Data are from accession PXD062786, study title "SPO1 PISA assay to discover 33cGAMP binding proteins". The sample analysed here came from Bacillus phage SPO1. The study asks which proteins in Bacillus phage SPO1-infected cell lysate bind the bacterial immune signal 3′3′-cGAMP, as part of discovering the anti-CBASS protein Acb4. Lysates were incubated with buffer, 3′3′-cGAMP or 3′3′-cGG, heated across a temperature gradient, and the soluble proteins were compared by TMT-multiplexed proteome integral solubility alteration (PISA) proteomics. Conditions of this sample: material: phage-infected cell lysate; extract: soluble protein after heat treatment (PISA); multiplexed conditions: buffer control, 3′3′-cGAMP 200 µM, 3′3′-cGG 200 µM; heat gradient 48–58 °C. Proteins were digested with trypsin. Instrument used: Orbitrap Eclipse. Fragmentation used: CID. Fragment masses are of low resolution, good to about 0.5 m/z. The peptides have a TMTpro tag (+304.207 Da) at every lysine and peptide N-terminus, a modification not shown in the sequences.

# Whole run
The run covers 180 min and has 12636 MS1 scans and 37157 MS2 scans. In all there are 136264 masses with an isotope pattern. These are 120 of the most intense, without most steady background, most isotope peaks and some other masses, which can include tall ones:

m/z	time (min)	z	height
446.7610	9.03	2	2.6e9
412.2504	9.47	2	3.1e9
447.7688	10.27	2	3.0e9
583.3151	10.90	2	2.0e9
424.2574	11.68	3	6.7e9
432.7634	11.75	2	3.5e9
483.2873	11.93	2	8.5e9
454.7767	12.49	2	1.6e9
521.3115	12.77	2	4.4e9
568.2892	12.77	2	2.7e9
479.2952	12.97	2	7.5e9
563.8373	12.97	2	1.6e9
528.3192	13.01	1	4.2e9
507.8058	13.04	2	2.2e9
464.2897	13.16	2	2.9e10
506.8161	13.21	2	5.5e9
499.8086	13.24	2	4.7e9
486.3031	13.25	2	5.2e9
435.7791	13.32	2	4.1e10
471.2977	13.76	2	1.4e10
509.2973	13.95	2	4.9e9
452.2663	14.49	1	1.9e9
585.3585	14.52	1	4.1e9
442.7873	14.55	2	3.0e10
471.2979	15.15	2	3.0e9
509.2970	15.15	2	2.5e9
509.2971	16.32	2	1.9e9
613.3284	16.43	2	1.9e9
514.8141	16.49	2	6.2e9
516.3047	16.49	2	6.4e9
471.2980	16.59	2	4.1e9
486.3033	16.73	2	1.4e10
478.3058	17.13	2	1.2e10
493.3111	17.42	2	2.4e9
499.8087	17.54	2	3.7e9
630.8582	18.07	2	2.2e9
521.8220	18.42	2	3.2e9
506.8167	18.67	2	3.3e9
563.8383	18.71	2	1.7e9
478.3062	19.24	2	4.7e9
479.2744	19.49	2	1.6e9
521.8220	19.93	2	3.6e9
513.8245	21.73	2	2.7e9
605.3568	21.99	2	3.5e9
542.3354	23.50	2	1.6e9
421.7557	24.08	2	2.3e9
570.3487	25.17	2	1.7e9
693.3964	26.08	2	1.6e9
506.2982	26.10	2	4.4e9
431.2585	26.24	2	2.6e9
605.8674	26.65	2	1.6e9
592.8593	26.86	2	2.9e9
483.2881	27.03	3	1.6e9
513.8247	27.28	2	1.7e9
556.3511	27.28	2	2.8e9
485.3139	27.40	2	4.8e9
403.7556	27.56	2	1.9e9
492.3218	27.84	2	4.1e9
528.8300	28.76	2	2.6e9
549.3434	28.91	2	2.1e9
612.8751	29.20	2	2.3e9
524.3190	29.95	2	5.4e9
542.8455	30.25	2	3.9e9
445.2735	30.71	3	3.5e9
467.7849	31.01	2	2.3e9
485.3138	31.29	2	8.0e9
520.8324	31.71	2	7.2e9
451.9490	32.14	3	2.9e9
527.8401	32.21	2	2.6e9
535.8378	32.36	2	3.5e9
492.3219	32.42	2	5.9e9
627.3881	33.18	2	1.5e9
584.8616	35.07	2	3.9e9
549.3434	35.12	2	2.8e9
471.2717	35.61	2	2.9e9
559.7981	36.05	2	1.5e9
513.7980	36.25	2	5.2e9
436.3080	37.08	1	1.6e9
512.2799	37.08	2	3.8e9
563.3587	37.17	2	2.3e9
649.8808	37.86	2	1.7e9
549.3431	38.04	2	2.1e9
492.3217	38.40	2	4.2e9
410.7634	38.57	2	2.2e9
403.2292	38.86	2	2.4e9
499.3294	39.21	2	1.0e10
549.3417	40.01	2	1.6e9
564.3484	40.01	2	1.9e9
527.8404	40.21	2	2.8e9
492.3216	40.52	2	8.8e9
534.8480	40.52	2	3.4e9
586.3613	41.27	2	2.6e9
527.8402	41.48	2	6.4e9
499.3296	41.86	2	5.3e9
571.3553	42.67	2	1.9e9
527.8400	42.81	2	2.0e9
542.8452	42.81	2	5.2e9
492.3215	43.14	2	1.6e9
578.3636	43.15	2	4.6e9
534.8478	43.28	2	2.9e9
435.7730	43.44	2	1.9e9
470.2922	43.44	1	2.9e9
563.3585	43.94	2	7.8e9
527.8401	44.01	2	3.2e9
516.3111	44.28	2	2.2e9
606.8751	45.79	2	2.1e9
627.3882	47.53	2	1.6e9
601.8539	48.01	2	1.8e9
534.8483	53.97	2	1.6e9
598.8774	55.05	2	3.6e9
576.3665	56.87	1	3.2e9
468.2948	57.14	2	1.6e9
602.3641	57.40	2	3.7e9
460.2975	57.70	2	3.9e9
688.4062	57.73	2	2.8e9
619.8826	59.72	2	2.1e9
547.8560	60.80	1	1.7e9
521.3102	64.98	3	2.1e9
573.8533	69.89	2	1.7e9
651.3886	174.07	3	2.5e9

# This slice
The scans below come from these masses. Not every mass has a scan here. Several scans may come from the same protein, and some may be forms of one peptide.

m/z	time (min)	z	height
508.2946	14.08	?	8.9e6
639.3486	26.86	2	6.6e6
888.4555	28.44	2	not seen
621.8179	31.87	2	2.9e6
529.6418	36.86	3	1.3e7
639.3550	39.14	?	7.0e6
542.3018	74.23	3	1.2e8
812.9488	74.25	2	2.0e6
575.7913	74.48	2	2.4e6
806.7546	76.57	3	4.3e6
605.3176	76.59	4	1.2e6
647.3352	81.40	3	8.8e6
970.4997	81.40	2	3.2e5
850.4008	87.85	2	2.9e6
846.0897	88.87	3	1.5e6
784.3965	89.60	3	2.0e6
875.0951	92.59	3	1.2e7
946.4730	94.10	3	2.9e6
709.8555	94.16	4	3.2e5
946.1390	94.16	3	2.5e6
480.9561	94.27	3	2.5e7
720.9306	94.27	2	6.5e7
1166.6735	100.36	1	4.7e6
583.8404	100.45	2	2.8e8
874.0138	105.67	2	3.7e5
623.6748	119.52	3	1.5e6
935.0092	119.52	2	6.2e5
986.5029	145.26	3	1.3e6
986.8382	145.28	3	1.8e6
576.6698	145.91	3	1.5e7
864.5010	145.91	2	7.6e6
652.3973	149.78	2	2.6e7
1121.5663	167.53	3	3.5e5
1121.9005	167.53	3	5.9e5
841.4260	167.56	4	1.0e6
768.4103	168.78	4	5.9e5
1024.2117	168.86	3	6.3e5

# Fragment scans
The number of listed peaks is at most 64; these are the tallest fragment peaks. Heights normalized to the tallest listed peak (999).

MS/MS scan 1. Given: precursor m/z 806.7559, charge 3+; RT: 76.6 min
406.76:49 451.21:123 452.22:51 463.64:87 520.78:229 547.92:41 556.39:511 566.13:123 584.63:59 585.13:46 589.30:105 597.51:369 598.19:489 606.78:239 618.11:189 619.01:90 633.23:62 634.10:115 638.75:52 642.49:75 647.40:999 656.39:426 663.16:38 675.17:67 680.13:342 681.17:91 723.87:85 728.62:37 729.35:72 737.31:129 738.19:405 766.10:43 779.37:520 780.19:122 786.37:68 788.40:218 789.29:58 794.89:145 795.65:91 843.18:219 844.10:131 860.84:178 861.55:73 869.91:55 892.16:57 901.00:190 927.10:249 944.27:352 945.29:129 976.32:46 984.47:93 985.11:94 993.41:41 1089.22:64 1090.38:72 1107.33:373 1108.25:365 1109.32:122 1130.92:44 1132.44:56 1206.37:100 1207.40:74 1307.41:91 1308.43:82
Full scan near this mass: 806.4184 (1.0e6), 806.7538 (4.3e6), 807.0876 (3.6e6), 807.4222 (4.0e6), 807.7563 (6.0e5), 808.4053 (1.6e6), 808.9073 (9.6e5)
Likeliest peptide: VVDGHNNATVYTYNDK - near certain, 99%
Marked peaks: 406.76: b5++ | 451.21: y1 | 452.22: y1 M+1 | 463.64: b6++ | 520.78: b7++ | 556.39: b8++ | 566.13: y2 | 597.51: b9-H2O++ | 606.78: b9++ | 618.11: b3 | 619.01: b3 M+1 | 656.39: b10++ | 663.16: y3-NH3 | 675.17: b4 | 680.13: y3 | 681.17: y3 M+1 | 738.19: b11++ | 779.37: b12-H2O++ | 788.40: b12++ | 794.89: y11-H2O++ | 843.18: y4 | 844.10: y4 M+1 | 860.84: b13-H2O++ | 869.91: b13++ | 901.00: y13++ | 927.10: b14++ | 944.27: y5 | 945.29: y5 M+1 | 984.47: b15++ | 1090.38: y6-NH3 | 1107.33: y6 | 1206.37: y7 | 1207.40: y7 M+1 | 1307.41: y8 | 1308.43: y8 M+1

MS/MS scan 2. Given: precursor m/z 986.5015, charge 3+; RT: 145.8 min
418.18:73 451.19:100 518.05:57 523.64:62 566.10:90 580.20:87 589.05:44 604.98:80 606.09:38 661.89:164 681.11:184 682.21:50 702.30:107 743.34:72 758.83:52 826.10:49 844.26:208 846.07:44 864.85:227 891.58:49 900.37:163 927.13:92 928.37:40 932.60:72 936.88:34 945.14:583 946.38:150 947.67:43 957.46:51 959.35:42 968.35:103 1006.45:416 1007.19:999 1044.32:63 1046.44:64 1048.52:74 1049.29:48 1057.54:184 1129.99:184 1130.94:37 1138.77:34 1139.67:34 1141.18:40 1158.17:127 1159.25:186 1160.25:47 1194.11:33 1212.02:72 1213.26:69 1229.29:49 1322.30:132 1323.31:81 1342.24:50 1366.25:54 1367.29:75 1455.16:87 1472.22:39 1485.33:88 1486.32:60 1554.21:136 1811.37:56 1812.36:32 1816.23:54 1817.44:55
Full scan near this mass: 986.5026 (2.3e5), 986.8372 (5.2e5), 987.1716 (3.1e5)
Likeliest peptide: NVAIGSEALYYNEANVTYDDK - near certain, 99%
From: Gp2.52 (2.52, B6V2M5)
Marked peaks: 451.19: y1 | 518.05: b2 | 566.10: y2 | 580.20: b9++ or y7++ | 589.05: b3 | 661.89: b10++ | 681.11: y3 | 682.21: y3 M+1 | 702.30: b4 | 743.34: b11++ | 826.10: y4-H2O | 844.26: y4 | 846.07: b6 | 864.85: b13++ | 900.37: b14++ | 927.13: y5-H2O | 945.14: y5 | 1007.19: b16++ | 1044.32: y6 | 1046.44: b8 | 1057.54: b17++ | 1129.99: b18-H2O++ | 1138.77: b18++ | 1158.17: y7 | 1159.25: b9 | 1160.25: b9 M+1 | 1229.29: y8 | 1322.30: b10 | 1323.31: b10 M+1 | 1485.33: b11 | 1486.32: b11 M+1

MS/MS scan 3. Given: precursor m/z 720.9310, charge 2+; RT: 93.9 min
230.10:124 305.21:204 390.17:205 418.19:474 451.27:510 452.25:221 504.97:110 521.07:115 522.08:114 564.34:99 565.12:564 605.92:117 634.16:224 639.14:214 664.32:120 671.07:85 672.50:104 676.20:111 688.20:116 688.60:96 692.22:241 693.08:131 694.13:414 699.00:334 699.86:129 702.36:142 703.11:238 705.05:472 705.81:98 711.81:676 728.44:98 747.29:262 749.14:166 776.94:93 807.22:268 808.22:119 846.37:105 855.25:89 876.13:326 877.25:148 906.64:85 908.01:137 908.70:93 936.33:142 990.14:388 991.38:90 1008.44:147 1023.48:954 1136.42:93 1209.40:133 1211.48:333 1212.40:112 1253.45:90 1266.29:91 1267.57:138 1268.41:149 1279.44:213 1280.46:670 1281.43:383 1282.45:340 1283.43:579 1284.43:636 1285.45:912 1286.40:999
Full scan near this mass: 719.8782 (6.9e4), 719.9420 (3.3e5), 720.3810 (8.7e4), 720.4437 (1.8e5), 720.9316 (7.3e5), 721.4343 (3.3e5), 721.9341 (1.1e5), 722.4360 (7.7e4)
Likeliest peptide: ISELENK - very likely, 90%
From: Gp2.52 (2.52, B6V2M5)
Marked peaks: 390.17: a1 | 418.19: b1 | 451.27: y1 | 504.97: b2 | 565.12: y2 | 634.16: b3 | 676.20: y3-H2O | 694.13: y3 | 711.81: precursor-H2O++ | 747.29: b4 | 807.22: y4 | 808.22: y4 M+1 | 876.13: b5 | 877.25: b5 M+1 | 936.33: y5 | 990.14: b6 | 1023.48: y6

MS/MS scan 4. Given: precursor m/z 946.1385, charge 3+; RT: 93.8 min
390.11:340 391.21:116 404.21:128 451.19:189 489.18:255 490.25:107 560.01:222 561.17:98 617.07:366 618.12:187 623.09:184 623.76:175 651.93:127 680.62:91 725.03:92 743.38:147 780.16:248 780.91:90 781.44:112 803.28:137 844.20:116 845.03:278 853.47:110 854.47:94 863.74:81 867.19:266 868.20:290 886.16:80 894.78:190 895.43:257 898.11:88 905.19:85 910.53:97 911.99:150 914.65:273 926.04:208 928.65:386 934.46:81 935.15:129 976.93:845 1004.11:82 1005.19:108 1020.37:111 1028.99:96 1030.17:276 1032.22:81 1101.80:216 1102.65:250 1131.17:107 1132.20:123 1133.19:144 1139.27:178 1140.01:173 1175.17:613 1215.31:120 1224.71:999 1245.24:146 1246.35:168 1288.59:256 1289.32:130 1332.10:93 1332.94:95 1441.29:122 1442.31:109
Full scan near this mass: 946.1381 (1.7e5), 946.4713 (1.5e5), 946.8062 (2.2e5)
Likeliest peptide: VSGDNQVQLGGSGTTTYSYGAVQSR - near certain, 99%
From: Gp2.52 (2.52, B6V2M5)
Marked peaks: 390.11: y3 | 391.21: y3 M+1 | 404.21: b1 | 489.18: y4 | 490.25: y4 M+1 | 560.01: y5 | 561.17: y5 M+1 | 617.07: y6 | 618.12: y6 M+1 | 743.38: b13-H2O++ | 780.16: y7 | 853.47: b15++ | 867.19: y8 | 894.78: b16-H2O++ | 905.19: b6 | 976.93: b17-H2O++ or b17-NH3++ | 1028.99: b18++ | 1030.17: y9 or y20++ | 1131.17: y10 | 1132.20: b8

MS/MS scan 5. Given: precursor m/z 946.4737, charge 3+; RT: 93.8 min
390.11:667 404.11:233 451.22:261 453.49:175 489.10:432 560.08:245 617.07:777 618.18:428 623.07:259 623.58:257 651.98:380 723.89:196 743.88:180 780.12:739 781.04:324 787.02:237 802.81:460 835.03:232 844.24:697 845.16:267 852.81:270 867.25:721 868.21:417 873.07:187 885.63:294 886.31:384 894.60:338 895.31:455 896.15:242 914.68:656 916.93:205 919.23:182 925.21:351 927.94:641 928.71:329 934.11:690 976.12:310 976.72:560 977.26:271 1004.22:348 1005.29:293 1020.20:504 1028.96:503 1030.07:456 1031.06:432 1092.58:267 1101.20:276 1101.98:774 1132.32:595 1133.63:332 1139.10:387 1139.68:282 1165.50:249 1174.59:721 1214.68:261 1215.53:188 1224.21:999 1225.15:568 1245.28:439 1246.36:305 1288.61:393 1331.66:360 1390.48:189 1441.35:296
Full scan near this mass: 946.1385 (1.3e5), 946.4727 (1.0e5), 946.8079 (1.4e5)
Likeliest peptide: VSGDNQVQLGGSGTTTYSYGAVQSR isolated at M+1 - near certain, 99%
From: Gp2.52 (2.52, B6V2M5)
Marked peaks: 390.11: y3 | 404.11: b1 | 489.10: y4 | 560.08: y5 | 617.07: y6 | 623.07: b9++ | 723.89: b12++ | 780.12: y7 | 781.04: y7 M+1 | 802.81: b14++ | 852.81: y17++ | 867.25: y8 | 868.21: y8 M+1 | 916.93: y18++ | 1004.22: b7 | 1028.96: b18++ | 1101.20: b19-H2O++ | 1132.32: b8 | 1139.10: b20++ | 1165.50: b21-H2O++ | 1174.59: b21++ | 1224.21: b22++ | 1245.28: b9 | 1246.36: b9 M+1 | 1331.66: b24++ | 1390.48: y13

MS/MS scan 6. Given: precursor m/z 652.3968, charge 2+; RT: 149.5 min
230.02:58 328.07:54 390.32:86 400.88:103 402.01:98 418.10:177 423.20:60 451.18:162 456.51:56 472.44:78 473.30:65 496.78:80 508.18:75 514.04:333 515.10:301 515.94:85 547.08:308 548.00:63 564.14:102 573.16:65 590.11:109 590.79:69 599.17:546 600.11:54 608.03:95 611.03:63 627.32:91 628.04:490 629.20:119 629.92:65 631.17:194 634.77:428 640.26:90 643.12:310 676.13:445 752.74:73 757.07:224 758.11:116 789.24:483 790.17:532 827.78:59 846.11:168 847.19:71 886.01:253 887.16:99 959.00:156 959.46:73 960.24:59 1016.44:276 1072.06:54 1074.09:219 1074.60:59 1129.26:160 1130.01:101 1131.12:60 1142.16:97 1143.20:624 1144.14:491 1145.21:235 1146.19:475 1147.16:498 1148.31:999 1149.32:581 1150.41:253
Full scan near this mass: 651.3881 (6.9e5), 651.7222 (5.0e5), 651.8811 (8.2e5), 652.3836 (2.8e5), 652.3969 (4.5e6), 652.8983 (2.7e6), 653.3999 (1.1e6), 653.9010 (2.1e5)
Likeliest peptide: LEELGLGLR - near certain, 99%
Marked peaks: 328.07: y3-NH3 | 418.10: b1 | 515.10: y5 | 515.94: y5 M+1 | 547.08: b2 | 548.00: b2 M+1 | 611.03: y6-NH3 | 628.04: y6 | 629.20: y6 M+1 | 643.12: precursor-H2O++ | 676.13: b3 | 757.07: y7 | 758.11: y7 M+1 | 789.24: b4 | 846.11: b5 | 847.19: b5 M+1 | 959.46: b6 | 1016.44: b7 | 1129.26: b8

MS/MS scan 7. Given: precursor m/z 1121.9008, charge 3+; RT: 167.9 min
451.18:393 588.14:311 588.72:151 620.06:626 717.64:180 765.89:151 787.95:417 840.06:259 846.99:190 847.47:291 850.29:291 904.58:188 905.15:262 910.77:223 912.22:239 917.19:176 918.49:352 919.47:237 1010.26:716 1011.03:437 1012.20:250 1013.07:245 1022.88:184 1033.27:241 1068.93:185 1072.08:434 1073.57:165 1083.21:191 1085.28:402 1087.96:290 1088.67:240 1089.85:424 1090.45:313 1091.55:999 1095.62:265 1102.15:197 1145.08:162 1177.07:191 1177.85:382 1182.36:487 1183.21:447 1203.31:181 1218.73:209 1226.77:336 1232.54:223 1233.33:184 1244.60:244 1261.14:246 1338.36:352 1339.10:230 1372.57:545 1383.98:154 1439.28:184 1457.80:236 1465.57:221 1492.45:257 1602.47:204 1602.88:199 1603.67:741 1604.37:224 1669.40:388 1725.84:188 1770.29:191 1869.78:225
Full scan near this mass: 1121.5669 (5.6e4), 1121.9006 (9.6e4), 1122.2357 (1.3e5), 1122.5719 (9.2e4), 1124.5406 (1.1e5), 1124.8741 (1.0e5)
Likeliest peptide: LSDYGAVGDGVTDDTTSFINLEAEHK isolated at M+1 - near certain, 99%
From: Gp2.52 (2.52, B6V2M5)
Marked peaks: 451.18: y1 | 588.14: y2 | 620.06: b3 | 765.89: y18+++ | 840.06: b5 | 847.47: y12++ | 905.15: y13++ | 917.19: y5 | 1010.26: b7 | 1091.55: y17++ | 1177.07: y19++ | 1182.36: b9 | 1183.21: b9 M+1 | 1226.77: y20++ | 1338.36: b11 | 1372.57: y23++ | 1669.40: b14

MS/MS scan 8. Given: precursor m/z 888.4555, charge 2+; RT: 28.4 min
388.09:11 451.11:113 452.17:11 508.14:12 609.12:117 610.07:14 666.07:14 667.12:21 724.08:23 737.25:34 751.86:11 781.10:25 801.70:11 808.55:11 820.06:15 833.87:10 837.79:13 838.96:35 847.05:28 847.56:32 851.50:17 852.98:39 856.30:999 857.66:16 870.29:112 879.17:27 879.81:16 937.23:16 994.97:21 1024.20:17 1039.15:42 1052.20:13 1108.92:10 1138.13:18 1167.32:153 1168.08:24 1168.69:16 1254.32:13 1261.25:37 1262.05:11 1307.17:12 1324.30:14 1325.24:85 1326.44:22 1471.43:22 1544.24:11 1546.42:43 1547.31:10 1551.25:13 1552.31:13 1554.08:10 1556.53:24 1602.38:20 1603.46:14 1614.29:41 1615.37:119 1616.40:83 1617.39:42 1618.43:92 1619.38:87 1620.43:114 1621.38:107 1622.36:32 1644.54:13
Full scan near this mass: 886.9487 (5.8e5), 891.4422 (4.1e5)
Likeliest peptide: M[+15.9949]GENSGVNTDK - likely, 65% or anything else - long shot, 35%
From: Gp2.52 (2.52, B6V2M5), if the peptide is right
Marked peaks: 451.11: y1 | 452.17: y1 M+1 | 667.12: y3 | 724.08: a4 | 781.10: y4 | 838.96: b5 | 1325.24: b10

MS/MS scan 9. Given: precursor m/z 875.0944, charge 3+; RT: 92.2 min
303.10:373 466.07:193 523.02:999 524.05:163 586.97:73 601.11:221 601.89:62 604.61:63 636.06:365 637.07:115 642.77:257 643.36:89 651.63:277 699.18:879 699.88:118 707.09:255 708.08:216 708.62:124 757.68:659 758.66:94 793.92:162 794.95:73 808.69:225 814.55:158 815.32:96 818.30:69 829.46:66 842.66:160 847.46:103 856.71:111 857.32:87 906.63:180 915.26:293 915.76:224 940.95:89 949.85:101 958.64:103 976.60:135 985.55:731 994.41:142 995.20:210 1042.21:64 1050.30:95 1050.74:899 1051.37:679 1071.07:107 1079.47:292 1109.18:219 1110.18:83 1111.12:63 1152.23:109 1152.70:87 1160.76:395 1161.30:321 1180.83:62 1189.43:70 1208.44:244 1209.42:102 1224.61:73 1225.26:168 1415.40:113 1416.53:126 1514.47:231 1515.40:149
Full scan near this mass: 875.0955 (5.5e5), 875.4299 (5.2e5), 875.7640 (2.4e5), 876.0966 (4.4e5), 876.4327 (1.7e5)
Likeliest peptide: YM[+15.9949]QDGSQATLVNNSSAIGYGAR - near certain, 99%
From: Gp2.52 (2.52, B6V2M5)
Marked peaks: 303.10: y3 | 466.07: y4 | 523.02: y5 | 524.05: y5 M+1 | 586.97: a2 | 604.61: y12++ | 636.06: y6 | 637.07: y6 M+1 | 707.09: y7 | 757.68: b11++ | 814.55: b12++ | 915.76: b14++ | 940.95: y19++ | 949.85: b15-H2O++ | 958.64: b15++ | 985.55: b16-H2O++ | 994.41: b16++ | 995.20: y10 | 1050.74: b17++ | 1079.47: b18++ | 1109.18: y11 | 1110.18: y11 M+1 | 1160.76: b19++ | 1189.43: b20++ | 1208.44: y12 | 1209.42: y12 M+1 | 1225.26: b21++ | 1415.40: b10 | 1514.47: b11 | 1515.40: b11 M+1

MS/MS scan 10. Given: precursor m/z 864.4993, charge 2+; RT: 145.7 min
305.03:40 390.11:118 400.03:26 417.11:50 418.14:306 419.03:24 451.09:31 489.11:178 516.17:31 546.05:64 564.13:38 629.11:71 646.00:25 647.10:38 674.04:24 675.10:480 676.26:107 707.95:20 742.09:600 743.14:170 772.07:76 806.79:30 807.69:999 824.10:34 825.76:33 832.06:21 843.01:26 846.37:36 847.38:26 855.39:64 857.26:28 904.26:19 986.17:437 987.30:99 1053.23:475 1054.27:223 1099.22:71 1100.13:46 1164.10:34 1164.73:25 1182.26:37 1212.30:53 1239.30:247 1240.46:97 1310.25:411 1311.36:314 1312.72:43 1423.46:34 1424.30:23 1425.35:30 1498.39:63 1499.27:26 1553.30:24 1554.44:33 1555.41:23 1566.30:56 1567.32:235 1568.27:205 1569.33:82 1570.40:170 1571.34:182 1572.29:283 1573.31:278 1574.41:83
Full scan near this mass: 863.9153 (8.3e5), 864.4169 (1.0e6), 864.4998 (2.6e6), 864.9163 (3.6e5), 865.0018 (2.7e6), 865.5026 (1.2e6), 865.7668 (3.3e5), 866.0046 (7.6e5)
Likeliest peptide: LAGEPVDILVNQR - near certain, 99%
Marked peaks: 390.11: a1 | 418.14: b1 | 419.03: b1 M+1 | 489.11: b2 | 546.05: b3 | 629.11: y5 | 647.10: a4 | 675.10: b4 | 676.26: b4 M+1 | 742.09: y6 | 743.14: y6 M+1 | 772.07: b5 | 857.26: y7 | 986.17: b7 | 987.30: b7 M+1 | 1053.23: y9 | 1054.27: y9 M+1 | 1099.22: b8 | 1100.13: b8 M+1 | 1182.26: y10 | 1212.30: b9 | 1239.30: y11 | 1240.46: y11 M+1 | 1310.25: y12 | 1425.35: b11

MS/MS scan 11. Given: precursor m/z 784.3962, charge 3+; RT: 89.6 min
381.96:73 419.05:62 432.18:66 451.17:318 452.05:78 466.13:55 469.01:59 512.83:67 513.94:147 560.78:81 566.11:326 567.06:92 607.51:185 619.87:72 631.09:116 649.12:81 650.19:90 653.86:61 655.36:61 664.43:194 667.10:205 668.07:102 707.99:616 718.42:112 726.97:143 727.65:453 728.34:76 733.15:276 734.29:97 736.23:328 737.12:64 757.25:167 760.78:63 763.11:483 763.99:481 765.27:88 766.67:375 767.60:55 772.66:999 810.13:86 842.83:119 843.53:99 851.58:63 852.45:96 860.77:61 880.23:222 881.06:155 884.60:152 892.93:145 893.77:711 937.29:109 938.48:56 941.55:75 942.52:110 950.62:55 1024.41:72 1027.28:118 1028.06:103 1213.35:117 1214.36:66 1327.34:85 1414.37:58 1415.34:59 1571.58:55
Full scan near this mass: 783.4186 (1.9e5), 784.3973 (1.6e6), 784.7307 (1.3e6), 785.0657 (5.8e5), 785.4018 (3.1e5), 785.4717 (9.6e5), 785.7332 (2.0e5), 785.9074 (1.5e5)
Likeliest peptide: NSNIFM[+15.9949]GENSGVNTDK - near certain, 99%
From: Gp2.52 (2.52, B6V2M5)
Marked peaks: 419.05: b1 | 451.17: y1 | 452.05: y1 M+1 | 469.01: y6++ | 512.83: y7++ | 560.78: y8-H2O++ | 566.11: y2 | 567.06: y2 M+1 | 607.51: b8++ | 649.12: y3-H2O | 650.19: y3-NH3 | 664.43: b9++ | 667.10: y3 | 668.07: y3 M+1 | 707.99: b10++ | 733.15: b4 | 734.29: b4 M+1 | 736.23: b11++ or y11++ | 810.13: y12++ | 842.83: b13++ | 880.23: b5 or y5 | 893.77: b14++ | 937.29: y6 | 938.48: y6 M+1 | 950.62: b15++ | 1024.41: y7 | 1027.28: b6 | 1213.35: b8 | 1214.36: b8 M+1 | 1327.34: b9 | 1414.37: b10 | 1415.34: b10 M+1

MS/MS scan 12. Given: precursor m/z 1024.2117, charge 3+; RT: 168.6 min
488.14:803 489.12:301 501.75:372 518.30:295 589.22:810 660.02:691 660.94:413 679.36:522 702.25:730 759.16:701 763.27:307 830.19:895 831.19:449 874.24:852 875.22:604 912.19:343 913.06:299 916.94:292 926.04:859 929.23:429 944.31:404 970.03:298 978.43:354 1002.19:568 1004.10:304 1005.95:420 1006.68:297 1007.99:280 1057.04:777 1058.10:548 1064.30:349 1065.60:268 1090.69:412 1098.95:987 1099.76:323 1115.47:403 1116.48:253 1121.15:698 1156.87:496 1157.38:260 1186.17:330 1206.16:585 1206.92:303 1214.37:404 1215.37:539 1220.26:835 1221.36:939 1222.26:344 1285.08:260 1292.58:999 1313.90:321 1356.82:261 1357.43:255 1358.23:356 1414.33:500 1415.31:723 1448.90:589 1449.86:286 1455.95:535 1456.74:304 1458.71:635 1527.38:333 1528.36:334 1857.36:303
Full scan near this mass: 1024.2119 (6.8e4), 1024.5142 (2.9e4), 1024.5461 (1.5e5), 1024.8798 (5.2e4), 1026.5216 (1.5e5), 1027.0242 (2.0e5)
Likeliest peptide: NVAIGDGALVNNTLGHYNIAVGDEALR - near certain, 99%
From: Gp2.52 (2.52, B6V2M5)
Marked peaks: 488.14: y4 | 489.12: y4 M+1 | 518.30: b2 | 589.22: b3 | 660.02: y6 | 679.36: y12++ | 702.25: b4 | 759.16: y7 or b5 | 830.19: y8 | 831.19: y8 M+1 | 874.24: b6 | 875.22: b6 M+1 | 916.94: b16-H2O++ | 926.04: b16++ | 929.23: y17++ | 978.43: y18++ | 1002.19: b8 | 1007.99: b17++ | 1064.30: b18++ | 1098.95: y21++ | 1115.47: b9 | 1116.48: b9 M+1 | 1121.15: b19++ | 1156.87: y22++ or b20++ | 1206.16: b21++ | 1214.37: b10 | 1220.26: y11 | 1292.58: b23++ | 1356.82: b24++ | 1357.43: y12 | 1414.33: y13 | 1448.90: b26++ | 1527.38: y14 | 1528.36: y14 M+1

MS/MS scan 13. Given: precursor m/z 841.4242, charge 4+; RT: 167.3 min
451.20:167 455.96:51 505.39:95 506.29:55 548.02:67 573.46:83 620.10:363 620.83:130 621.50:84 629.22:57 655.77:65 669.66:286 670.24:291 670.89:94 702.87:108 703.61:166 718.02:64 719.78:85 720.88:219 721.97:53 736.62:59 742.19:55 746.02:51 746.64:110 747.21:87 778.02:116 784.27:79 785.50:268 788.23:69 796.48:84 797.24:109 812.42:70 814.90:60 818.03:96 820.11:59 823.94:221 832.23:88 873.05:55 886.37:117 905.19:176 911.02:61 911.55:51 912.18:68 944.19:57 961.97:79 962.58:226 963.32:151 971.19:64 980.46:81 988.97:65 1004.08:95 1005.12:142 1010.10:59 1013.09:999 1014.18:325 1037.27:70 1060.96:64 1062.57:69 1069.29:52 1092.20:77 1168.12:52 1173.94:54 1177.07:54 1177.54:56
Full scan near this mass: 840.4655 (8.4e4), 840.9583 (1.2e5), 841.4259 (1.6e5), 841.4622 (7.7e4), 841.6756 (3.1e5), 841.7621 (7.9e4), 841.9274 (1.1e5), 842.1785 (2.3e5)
Likeliest peptide: LSDYGAVGDGVTDDTTSFINLEAEHK - near certain, 99%
From: Gp2.52 (2.52, B6V2M5)
Marked peaks: 451.20: y1 | 505.39: b2 | 620.10: b3 | 702.87: y9++ or y16-H2O+++ | 746.64: y10++ | 778.02: b13++ | 797.24: y11++ | 886.37: b15++ | 905.19: y13++ | 911.55: b6 | 962.58: y14++ | 1004.08: y15-H2O++ | 1013.09: y15++ | 1062.57: y16++ | 1177.07: y19++

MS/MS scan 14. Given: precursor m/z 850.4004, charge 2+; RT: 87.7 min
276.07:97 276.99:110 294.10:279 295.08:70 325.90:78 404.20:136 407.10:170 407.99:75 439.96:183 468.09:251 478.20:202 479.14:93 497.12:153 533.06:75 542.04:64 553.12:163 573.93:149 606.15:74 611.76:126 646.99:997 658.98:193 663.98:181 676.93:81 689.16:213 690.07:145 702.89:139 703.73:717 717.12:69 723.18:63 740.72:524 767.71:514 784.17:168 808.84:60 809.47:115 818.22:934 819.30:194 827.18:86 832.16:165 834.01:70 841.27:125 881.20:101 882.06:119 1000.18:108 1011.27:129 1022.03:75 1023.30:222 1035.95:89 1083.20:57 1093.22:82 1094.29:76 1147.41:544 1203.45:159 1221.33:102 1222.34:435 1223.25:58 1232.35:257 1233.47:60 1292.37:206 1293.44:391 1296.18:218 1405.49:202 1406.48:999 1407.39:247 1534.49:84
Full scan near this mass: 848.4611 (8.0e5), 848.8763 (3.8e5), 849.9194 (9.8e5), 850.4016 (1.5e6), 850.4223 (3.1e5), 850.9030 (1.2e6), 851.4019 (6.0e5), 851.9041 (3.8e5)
Likeliest peptide: YPVYM[+15.9949]ASAGGYSN - toss-up, 45% or anything else - toss-up, 55%
From: Gp2.52 (2.52, B6V2M5), if the peptide is right
Marked peaks: 439.96: y4 | 468.09: b1 | 497.12: y5 | 809.47: b4-H2O | 827.18: b4 | 841.27: precursor-H2O++ | 1203.45: b8 | 1232.35: y12 | 1233.47: y12 M+1

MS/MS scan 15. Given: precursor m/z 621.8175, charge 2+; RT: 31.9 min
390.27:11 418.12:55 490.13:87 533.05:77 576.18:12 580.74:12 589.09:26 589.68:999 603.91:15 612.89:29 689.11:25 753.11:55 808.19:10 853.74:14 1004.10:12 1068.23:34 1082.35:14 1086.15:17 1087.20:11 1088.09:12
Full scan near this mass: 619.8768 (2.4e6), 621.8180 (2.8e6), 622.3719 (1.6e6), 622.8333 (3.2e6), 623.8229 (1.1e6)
Likeliest peptide: M[+15.9949]VSDLSDR - long shot, 30% or anything else - likely, 70%
From: Gp2.52 (2.52, B6V2M5), if the peptide is right
Marked peaks: 490.13: y4 | 533.05: b2-H2O | 612.89: precursor-H2O++ | 753.11: b4 | 1068.23: b7

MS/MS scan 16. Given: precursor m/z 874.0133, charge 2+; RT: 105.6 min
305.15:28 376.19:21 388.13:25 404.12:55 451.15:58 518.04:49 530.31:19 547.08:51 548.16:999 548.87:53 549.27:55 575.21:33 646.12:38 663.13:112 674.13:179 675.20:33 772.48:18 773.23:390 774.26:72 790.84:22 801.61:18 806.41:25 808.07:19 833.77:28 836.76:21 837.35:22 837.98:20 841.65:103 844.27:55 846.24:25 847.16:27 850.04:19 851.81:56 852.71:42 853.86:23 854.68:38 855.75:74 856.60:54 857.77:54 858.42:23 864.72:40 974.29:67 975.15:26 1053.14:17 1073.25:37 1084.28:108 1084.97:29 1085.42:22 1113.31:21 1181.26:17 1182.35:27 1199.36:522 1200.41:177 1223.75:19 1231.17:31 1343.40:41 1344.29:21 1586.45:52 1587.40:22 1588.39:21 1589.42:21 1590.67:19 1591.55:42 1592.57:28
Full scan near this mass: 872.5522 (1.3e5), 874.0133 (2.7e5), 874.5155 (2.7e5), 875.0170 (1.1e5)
Likeliest peptide: VNGVVVPDDPK - near certain, 99%
From: Gp2.52 (2.52, B6V2M5)
Marked peaks: 376.19: a1 | 404.12: b1 | 451.15: y1 | 518.04: b2 | 547.08: a3 | 548.16: y2 | 575.21: b3 | 663.13: y3 | 674.13: b4 | 675.20: b4 M+1 | 773.23: b5 | 774.26: b5 M+1 | 844.27: a6 | 974.29: y6 | 975.15: y6 M+1 | 1073.25: y7 | 1084.28: b8 | 1182.35: b9-NH3 | 1199.36: b9 | 1200.41: b9 M+1 | 1343.40: y10 | 1344.29: y10 M+1

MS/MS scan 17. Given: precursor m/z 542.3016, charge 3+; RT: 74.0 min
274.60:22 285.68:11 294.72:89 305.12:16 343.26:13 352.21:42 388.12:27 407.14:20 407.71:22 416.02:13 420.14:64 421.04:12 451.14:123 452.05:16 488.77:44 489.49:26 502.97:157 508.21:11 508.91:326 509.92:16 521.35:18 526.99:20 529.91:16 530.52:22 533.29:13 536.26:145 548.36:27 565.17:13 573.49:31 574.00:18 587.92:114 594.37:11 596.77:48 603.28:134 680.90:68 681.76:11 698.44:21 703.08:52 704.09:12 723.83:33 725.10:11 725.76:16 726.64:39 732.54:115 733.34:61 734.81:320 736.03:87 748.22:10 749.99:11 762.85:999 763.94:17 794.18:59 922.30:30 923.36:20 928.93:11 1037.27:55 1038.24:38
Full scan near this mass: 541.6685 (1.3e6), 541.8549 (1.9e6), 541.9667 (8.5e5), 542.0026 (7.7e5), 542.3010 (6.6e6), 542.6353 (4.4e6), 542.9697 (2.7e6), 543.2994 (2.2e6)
Likeliest peptide: DFGGLQDHK - near certain, 99%
From: Gp2.52 (2.52, B6V2M5)
Marked peaks: 294.72: y2++ | 352.21: y3++ | 407.14: y4-H2O++ | 420.14: b1 | 421.04: b1 M+1 | 451.14: y1 | 452.05: y1 M+1 | 536.26: precursor-H2O+++ | 587.92: b8++ or y2 | 603.28: y8++ | 703.08: y3 | 704.09: y3 M+1 | 794.18: b5 | 922.30: b6 | 923.36: b6 M+1 | 1037.27: b7 | 1038.24: b7 M+1

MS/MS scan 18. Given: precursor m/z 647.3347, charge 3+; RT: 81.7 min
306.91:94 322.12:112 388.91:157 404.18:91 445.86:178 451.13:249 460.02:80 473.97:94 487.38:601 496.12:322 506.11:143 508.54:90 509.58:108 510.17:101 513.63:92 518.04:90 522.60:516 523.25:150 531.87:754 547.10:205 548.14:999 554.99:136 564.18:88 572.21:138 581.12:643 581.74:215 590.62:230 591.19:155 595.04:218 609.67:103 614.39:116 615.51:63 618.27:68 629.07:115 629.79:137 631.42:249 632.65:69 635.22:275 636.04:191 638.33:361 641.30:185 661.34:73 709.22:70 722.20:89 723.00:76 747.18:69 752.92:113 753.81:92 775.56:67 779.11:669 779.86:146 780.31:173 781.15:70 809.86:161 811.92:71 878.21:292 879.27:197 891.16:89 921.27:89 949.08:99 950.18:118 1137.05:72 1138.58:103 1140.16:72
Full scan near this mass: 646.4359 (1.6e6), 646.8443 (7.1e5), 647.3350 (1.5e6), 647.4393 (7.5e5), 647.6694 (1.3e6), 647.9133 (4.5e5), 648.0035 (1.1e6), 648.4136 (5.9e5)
Likeliest peptide: HGNYNTAVGSEALFR - near certain, 99%
From: Gp2.52 (2.52, B6V2M5)
Marked peaks: 306.91: b3++ | 322.12: y2 | 445.86: b5++ | 496.12: b6++ | 506.11: y4 | 522.60: b7-H2O++ | 531.87: b7++ | 572.21: b8-H2O++ | 581.12: b8++ | 595.04: b3-H2O | 609.67: b9++ | 618.27: y5-NH3 | 635.22: y5 | 641.30: precursor-H2O+++ | 722.20: y6 | 779.11: y7 | 809.86: b13++ | 878.21: y8 | 879.27: y8 M+1

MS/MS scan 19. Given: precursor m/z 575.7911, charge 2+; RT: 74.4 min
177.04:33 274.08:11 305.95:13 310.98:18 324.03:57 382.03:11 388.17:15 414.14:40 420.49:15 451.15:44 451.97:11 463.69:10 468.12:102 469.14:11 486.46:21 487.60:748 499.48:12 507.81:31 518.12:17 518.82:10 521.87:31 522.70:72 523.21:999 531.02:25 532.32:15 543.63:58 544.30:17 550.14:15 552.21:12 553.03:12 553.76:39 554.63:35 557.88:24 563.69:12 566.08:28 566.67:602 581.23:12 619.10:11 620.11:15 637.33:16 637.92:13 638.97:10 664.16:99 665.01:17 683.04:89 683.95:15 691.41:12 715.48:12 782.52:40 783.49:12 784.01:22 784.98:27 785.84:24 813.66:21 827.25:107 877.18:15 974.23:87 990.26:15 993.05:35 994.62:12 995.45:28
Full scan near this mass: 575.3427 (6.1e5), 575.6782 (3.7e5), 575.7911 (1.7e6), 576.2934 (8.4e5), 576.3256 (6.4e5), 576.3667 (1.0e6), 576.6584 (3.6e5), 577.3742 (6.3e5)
Likeliest peptide: YPVYM[+15.9949]AS - very likely, 90%
From: Gp2.52 (2.52, B6V2M5)
Marked peaks: 177.04: y2 | 324.03: y3 | 468.12: b1 | 566.67: precursor-H2O++ | 664.16: b3 | 665.01: b3 M+1 | 683.04: y6 | 683.95: y6 M+1 | 827.25: b4 | 974.23: b5

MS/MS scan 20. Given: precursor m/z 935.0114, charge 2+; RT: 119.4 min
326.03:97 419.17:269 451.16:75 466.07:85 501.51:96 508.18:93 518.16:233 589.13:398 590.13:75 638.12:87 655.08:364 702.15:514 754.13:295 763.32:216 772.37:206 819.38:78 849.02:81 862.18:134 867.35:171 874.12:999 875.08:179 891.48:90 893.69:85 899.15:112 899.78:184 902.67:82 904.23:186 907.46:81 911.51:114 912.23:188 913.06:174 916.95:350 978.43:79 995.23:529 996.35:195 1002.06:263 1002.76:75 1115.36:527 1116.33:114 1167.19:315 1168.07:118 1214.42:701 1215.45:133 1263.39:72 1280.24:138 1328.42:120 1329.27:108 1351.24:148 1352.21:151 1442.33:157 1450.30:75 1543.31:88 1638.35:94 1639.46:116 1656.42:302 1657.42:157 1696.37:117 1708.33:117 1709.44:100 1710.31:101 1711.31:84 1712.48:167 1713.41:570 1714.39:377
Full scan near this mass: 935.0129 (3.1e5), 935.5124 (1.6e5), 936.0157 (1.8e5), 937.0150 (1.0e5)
Against scan 12, the neutral mass is about 1201.61 Da lighter. Recurring here: scan 12's b2, b3, b4, b6, b8, b9 and b10. Shifted by that mass: scan 12's y14 to 326.03 (y3 here).
Likeliest peptide: NVAIGDGALVNNTLGH - near certain, 99%
From: Gp2.52 (2.52, B6V2M5)
Marked peaks: 326.03: y3 | 419.17: b1 | 518.16: b2 | 589.13: b3 | 590.13: b3 M+1 | 638.12: y6-NH3 | 655.08: y6 | 702.15: b4 | 754.13: y7 | 867.35: y8 | 874.12: b6 | 875.08: b6 M+1 | 978.43: y10-NH3 | 995.23: y10 | 996.35: y10 M+1 | 1002.06: b8 | 1115.36: b9 | 1116.33: b9 M+1 | 1167.19: y12 | 1168.07: y12 M+1 | 1214.42: b10 | 1215.45: b10 M+1 | 1263.39: y13-NH3 | 1280.24: y13 | 1328.42: b11 | 1329.27: b11 M+1 | 1351.24: y14 | 1352.21: y14 M+1 | 1442.33: b12 | 1450.30: y15

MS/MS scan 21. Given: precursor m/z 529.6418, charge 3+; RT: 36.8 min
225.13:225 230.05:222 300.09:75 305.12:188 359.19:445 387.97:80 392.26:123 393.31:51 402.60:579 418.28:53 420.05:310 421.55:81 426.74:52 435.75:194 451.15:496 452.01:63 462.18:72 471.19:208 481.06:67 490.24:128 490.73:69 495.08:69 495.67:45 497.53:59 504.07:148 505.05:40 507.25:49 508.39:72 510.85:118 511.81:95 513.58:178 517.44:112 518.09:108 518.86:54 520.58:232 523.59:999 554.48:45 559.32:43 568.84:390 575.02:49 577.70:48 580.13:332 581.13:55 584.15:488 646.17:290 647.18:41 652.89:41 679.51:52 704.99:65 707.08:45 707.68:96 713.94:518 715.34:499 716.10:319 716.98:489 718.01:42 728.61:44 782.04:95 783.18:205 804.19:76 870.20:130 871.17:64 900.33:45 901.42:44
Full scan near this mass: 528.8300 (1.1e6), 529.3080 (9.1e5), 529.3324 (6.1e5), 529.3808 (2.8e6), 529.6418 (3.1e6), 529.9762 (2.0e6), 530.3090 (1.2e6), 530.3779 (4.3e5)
Likeliest peptide: DIIHSHEK - near certain, 99%
Marked peaks: 359.19: y3++ | 392.26: b4++ | 402.60: y4++ | 420.05: b1 | 435.75: b5++ | 451.15: y1 | 452.01: y1 M+1 | 471.19: y5++ | 504.07: b6++ | 523.59: precursor-H2O+++ | 568.84: b7++ | 580.13: y2 | 581.13: y2 M+1 | 584.15: y7++ | 646.17: b3 | 647.18: b3 M+1 | 783.18: b4 | 804.19: y4 | 870.20: b5 | 871.17: b5 M+1

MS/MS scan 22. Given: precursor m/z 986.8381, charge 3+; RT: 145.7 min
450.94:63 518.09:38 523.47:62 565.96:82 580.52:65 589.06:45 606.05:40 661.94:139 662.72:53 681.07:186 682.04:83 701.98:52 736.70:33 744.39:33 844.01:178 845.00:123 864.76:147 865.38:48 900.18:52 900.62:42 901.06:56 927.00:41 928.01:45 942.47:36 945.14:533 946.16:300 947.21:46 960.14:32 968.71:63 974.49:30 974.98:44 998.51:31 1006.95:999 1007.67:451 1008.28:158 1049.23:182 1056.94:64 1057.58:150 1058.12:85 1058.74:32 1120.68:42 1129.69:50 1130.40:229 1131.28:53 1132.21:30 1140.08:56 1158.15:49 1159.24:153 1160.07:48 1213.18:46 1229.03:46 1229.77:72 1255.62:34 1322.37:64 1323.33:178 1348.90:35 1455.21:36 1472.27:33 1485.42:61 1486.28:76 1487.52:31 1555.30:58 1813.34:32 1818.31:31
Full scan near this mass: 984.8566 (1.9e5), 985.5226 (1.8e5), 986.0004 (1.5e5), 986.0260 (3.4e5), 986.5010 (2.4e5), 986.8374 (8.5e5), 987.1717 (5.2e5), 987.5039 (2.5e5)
Likeliest peptide: NVAIGSEALYYNEANVTYDDK isolated at M+1 - near certain, 99%
From: Gp2.52 (2.52, B6V2M5)
Marked peaks: 450.94: y1 | 518.09: b2 | 565.96: y2 | 589.06: b3 | 661.94: b10++ | 681.07: y3 | 682.04: y3 M+1 | 701.98: b4 | 736.70: y10++ | 844.01: y4 | 845.00: y4 M+1 | 864.76: b13++ | 945.14: y5 | 946.16: y5 M+1 | 1006.95: b16++ | 1057.58: b17++ | 1130.40: b18-NH3++ or b18-H2O++ | 1158.15: y7 | 1159.24: b9 | 1160.07: b9 M+1 | 1322.37: b10 | 1472.27: y10 | 1485.42: b11

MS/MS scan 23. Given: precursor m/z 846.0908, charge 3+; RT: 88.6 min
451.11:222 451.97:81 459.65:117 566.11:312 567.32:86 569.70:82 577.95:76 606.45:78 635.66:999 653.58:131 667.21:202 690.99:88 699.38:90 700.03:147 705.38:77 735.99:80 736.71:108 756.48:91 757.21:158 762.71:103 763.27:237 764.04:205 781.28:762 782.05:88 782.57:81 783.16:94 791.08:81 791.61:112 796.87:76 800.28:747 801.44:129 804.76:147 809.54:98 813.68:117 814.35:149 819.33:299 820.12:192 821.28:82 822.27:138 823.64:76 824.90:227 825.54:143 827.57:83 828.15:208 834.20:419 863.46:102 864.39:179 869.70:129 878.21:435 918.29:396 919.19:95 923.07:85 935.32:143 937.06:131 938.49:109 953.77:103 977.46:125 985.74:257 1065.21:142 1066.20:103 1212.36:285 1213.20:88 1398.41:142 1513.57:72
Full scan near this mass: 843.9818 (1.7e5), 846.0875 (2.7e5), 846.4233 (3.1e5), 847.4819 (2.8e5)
Relative to scan 11, the neutral mass is about 185.08 Da heavier. Recurring here: that scan's y1, y2 and y3. Moved by the same mass, divided by the ion's charge: that scan's b4 to 918.29 (b6 here), b6 to 1212.36 (b8 here), b8 to 1398.41 (b10 here), b9++ to 757.21 (b11++ here), b10++ to 800.28 (b12++ here).
Likeliest peptide: ANNSNIFM[+15.9949]GENSGVNTDK - near certain, 99%
From: Gp2.52 (2.52, B6V2M5)
Marked peaks: 451.11: y1 | 451.97: y1 M+1 | 566.11: y2 | 569.70: y8++ | 635.66: b9++ | 667.21: y3 | 736.71: y11++ | 757.21: b11++ | 763.27: y4-H2O | 781.28: y4 | 800.28: b12++ | 878.21: b14++ | 918.29: b6 | 919.19: b6 M+1 | 935.32: b15++ | 985.74: b16++ | 1212.36: b8 | 1213.20: b8 M+1 | 1398.41: b10

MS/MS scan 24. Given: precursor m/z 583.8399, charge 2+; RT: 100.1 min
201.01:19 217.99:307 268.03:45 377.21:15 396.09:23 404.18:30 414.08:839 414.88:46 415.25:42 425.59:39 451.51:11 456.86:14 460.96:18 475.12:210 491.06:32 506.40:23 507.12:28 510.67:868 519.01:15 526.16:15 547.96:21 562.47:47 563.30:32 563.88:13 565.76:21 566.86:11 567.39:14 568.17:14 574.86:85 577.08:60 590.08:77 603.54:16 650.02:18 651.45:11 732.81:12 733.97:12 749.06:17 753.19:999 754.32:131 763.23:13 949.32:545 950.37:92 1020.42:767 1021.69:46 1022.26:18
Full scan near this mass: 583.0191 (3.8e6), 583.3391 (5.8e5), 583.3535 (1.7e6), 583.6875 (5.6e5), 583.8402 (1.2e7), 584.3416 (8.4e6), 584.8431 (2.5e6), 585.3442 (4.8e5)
Likeliest peptide: VSVYPVAQ - near certain, 99%
Marked peaks: 217.99: y2 | 396.09: y4-H2O | 404.18: b1 | 414.08: y4 | 491.06: b2 | 574.86: precursor-H2O++ | 577.08: y5 | 590.08: b3 | 753.19: b4 | 754.32: b4 M+1 | 949.32: b6 | 950.37: b6 M+1 | 1020.42: b7

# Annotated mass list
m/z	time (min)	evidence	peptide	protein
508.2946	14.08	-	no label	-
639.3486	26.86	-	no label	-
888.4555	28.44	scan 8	M[+15.9949]GENSGVNTDK (uncertain)	Gp2.52 (B6V2M5), if the peptide is right
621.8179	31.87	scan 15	M[+15.9949]VSDLSDR (only a guess)	Gp2.52 (B6V2M5), if the peptide is right
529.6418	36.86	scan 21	DIIHSHEK	-
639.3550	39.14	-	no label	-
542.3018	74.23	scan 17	DFGGLQDHK	Gp2.52 (B6V2M5)
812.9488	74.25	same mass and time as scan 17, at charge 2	DFGGLQDHK	Gp2.52 (B6V2M5)
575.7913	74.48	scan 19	YPVYM[+15.9949]AS	Gp2.52 (B6V2M5)
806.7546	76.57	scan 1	VVDGHNNATVYTYNDK	-
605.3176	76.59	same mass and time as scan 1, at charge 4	VVDGHNNATVYTYNDK	-
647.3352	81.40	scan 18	HGNYNTAVGSEALFR	Gp2.52 (B6V2M5)
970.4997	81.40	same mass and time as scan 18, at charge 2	HGNYNTAVGSEALFR	Gp2.52 (B6V2M5)
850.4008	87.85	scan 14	YPVYM[+15.9949]ASAGGYSN (only a guess)	Gp2.52 (B6V2M5), if the peptide is right
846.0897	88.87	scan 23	ANNSNIFM[+15.9949]GENSGVNTDK	Gp2.52 (B6V2M5)
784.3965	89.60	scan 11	NSNIFM[+15.9949]GENSGVNTDK	Gp2.52 (B6V2M5)
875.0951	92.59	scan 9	YM[+15.9949]QDGSQATLVNNSSAIGYGAR	Gp2.52 (B6V2M5)
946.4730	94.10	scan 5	VSGDNQVQLGGSGTTTYSYGAVQSR isolated at M+1	Gp2.52 (B6V2M5)
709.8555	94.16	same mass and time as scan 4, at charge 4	VSGDNQVQLGGSGTTTYSYGAVQSR	Gp2.52 (B6V2M5)
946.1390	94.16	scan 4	VSGDNQVQLGGSGTTTYSYGAVQSR	Gp2.52 (B6V2M5)
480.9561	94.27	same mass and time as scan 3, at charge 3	ISELENK	Gp2.52 (B6V2M5)
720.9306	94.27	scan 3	ISELENK	Gp2.52 (B6V2M5)
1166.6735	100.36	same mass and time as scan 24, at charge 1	VSVYPVAQ	-
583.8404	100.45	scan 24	VSVYPVAQ	-
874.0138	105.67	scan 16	VNGVVVPDDPK	Gp2.52 (B6V2M5)
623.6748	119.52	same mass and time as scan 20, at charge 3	NVAIGDGALVNNTLGH	Gp2.52 (B6V2M5)
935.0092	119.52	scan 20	NVAIGDGALVNNTLGH	Gp2.52 (B6V2M5)
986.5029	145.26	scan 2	NVAIGSEALYYNEANVTYDDK	Gp2.52 (B6V2M5)
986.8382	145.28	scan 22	NVAIGSEALYYNEANVTYDDK isolated at M+1	Gp2.52 (B6V2M5)
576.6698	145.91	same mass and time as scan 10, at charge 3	LAGEPVDILVNQR	-
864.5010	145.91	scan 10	LAGEPVDILVNQR	-
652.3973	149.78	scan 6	LEELGLGLR	-
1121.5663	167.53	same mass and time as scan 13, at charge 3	LSDYGAVGDGVTDDTTSFINLEAEHK	Gp2.52 (B6V2M5)
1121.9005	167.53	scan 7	LSDYGAVGDGVTDDTTSFINLEAEHK isolated at M+1	Gp2.52 (B6V2M5)
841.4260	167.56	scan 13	LSDYGAVGDGVTDDTTSFINLEAEHK	Gp2.52 (B6V2M5)
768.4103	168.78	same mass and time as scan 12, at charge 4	NVAIGDGALVNNTLGHYNIAVGDEALR	Gp2.52 (B6V2M5)
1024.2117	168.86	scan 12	NVAIGDGALVNNTLGHYNIAVGDEALR	Gp2.52 (B6V2M5)

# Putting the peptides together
- Scans 2, 3, 4, 5, 7, 9, 11, 12, 13, 16, 17, 18, 19, 20, 22 and 23: 13 peptides of Gp2.52 (2.52, B6V2M5). These scans cover residues 15-40, 83-107, 130-156, 222-247, 270-290, 307-353, 430-438 and 475-481 of its 481 residues. Scans 8, 14 and 15 may belong here too.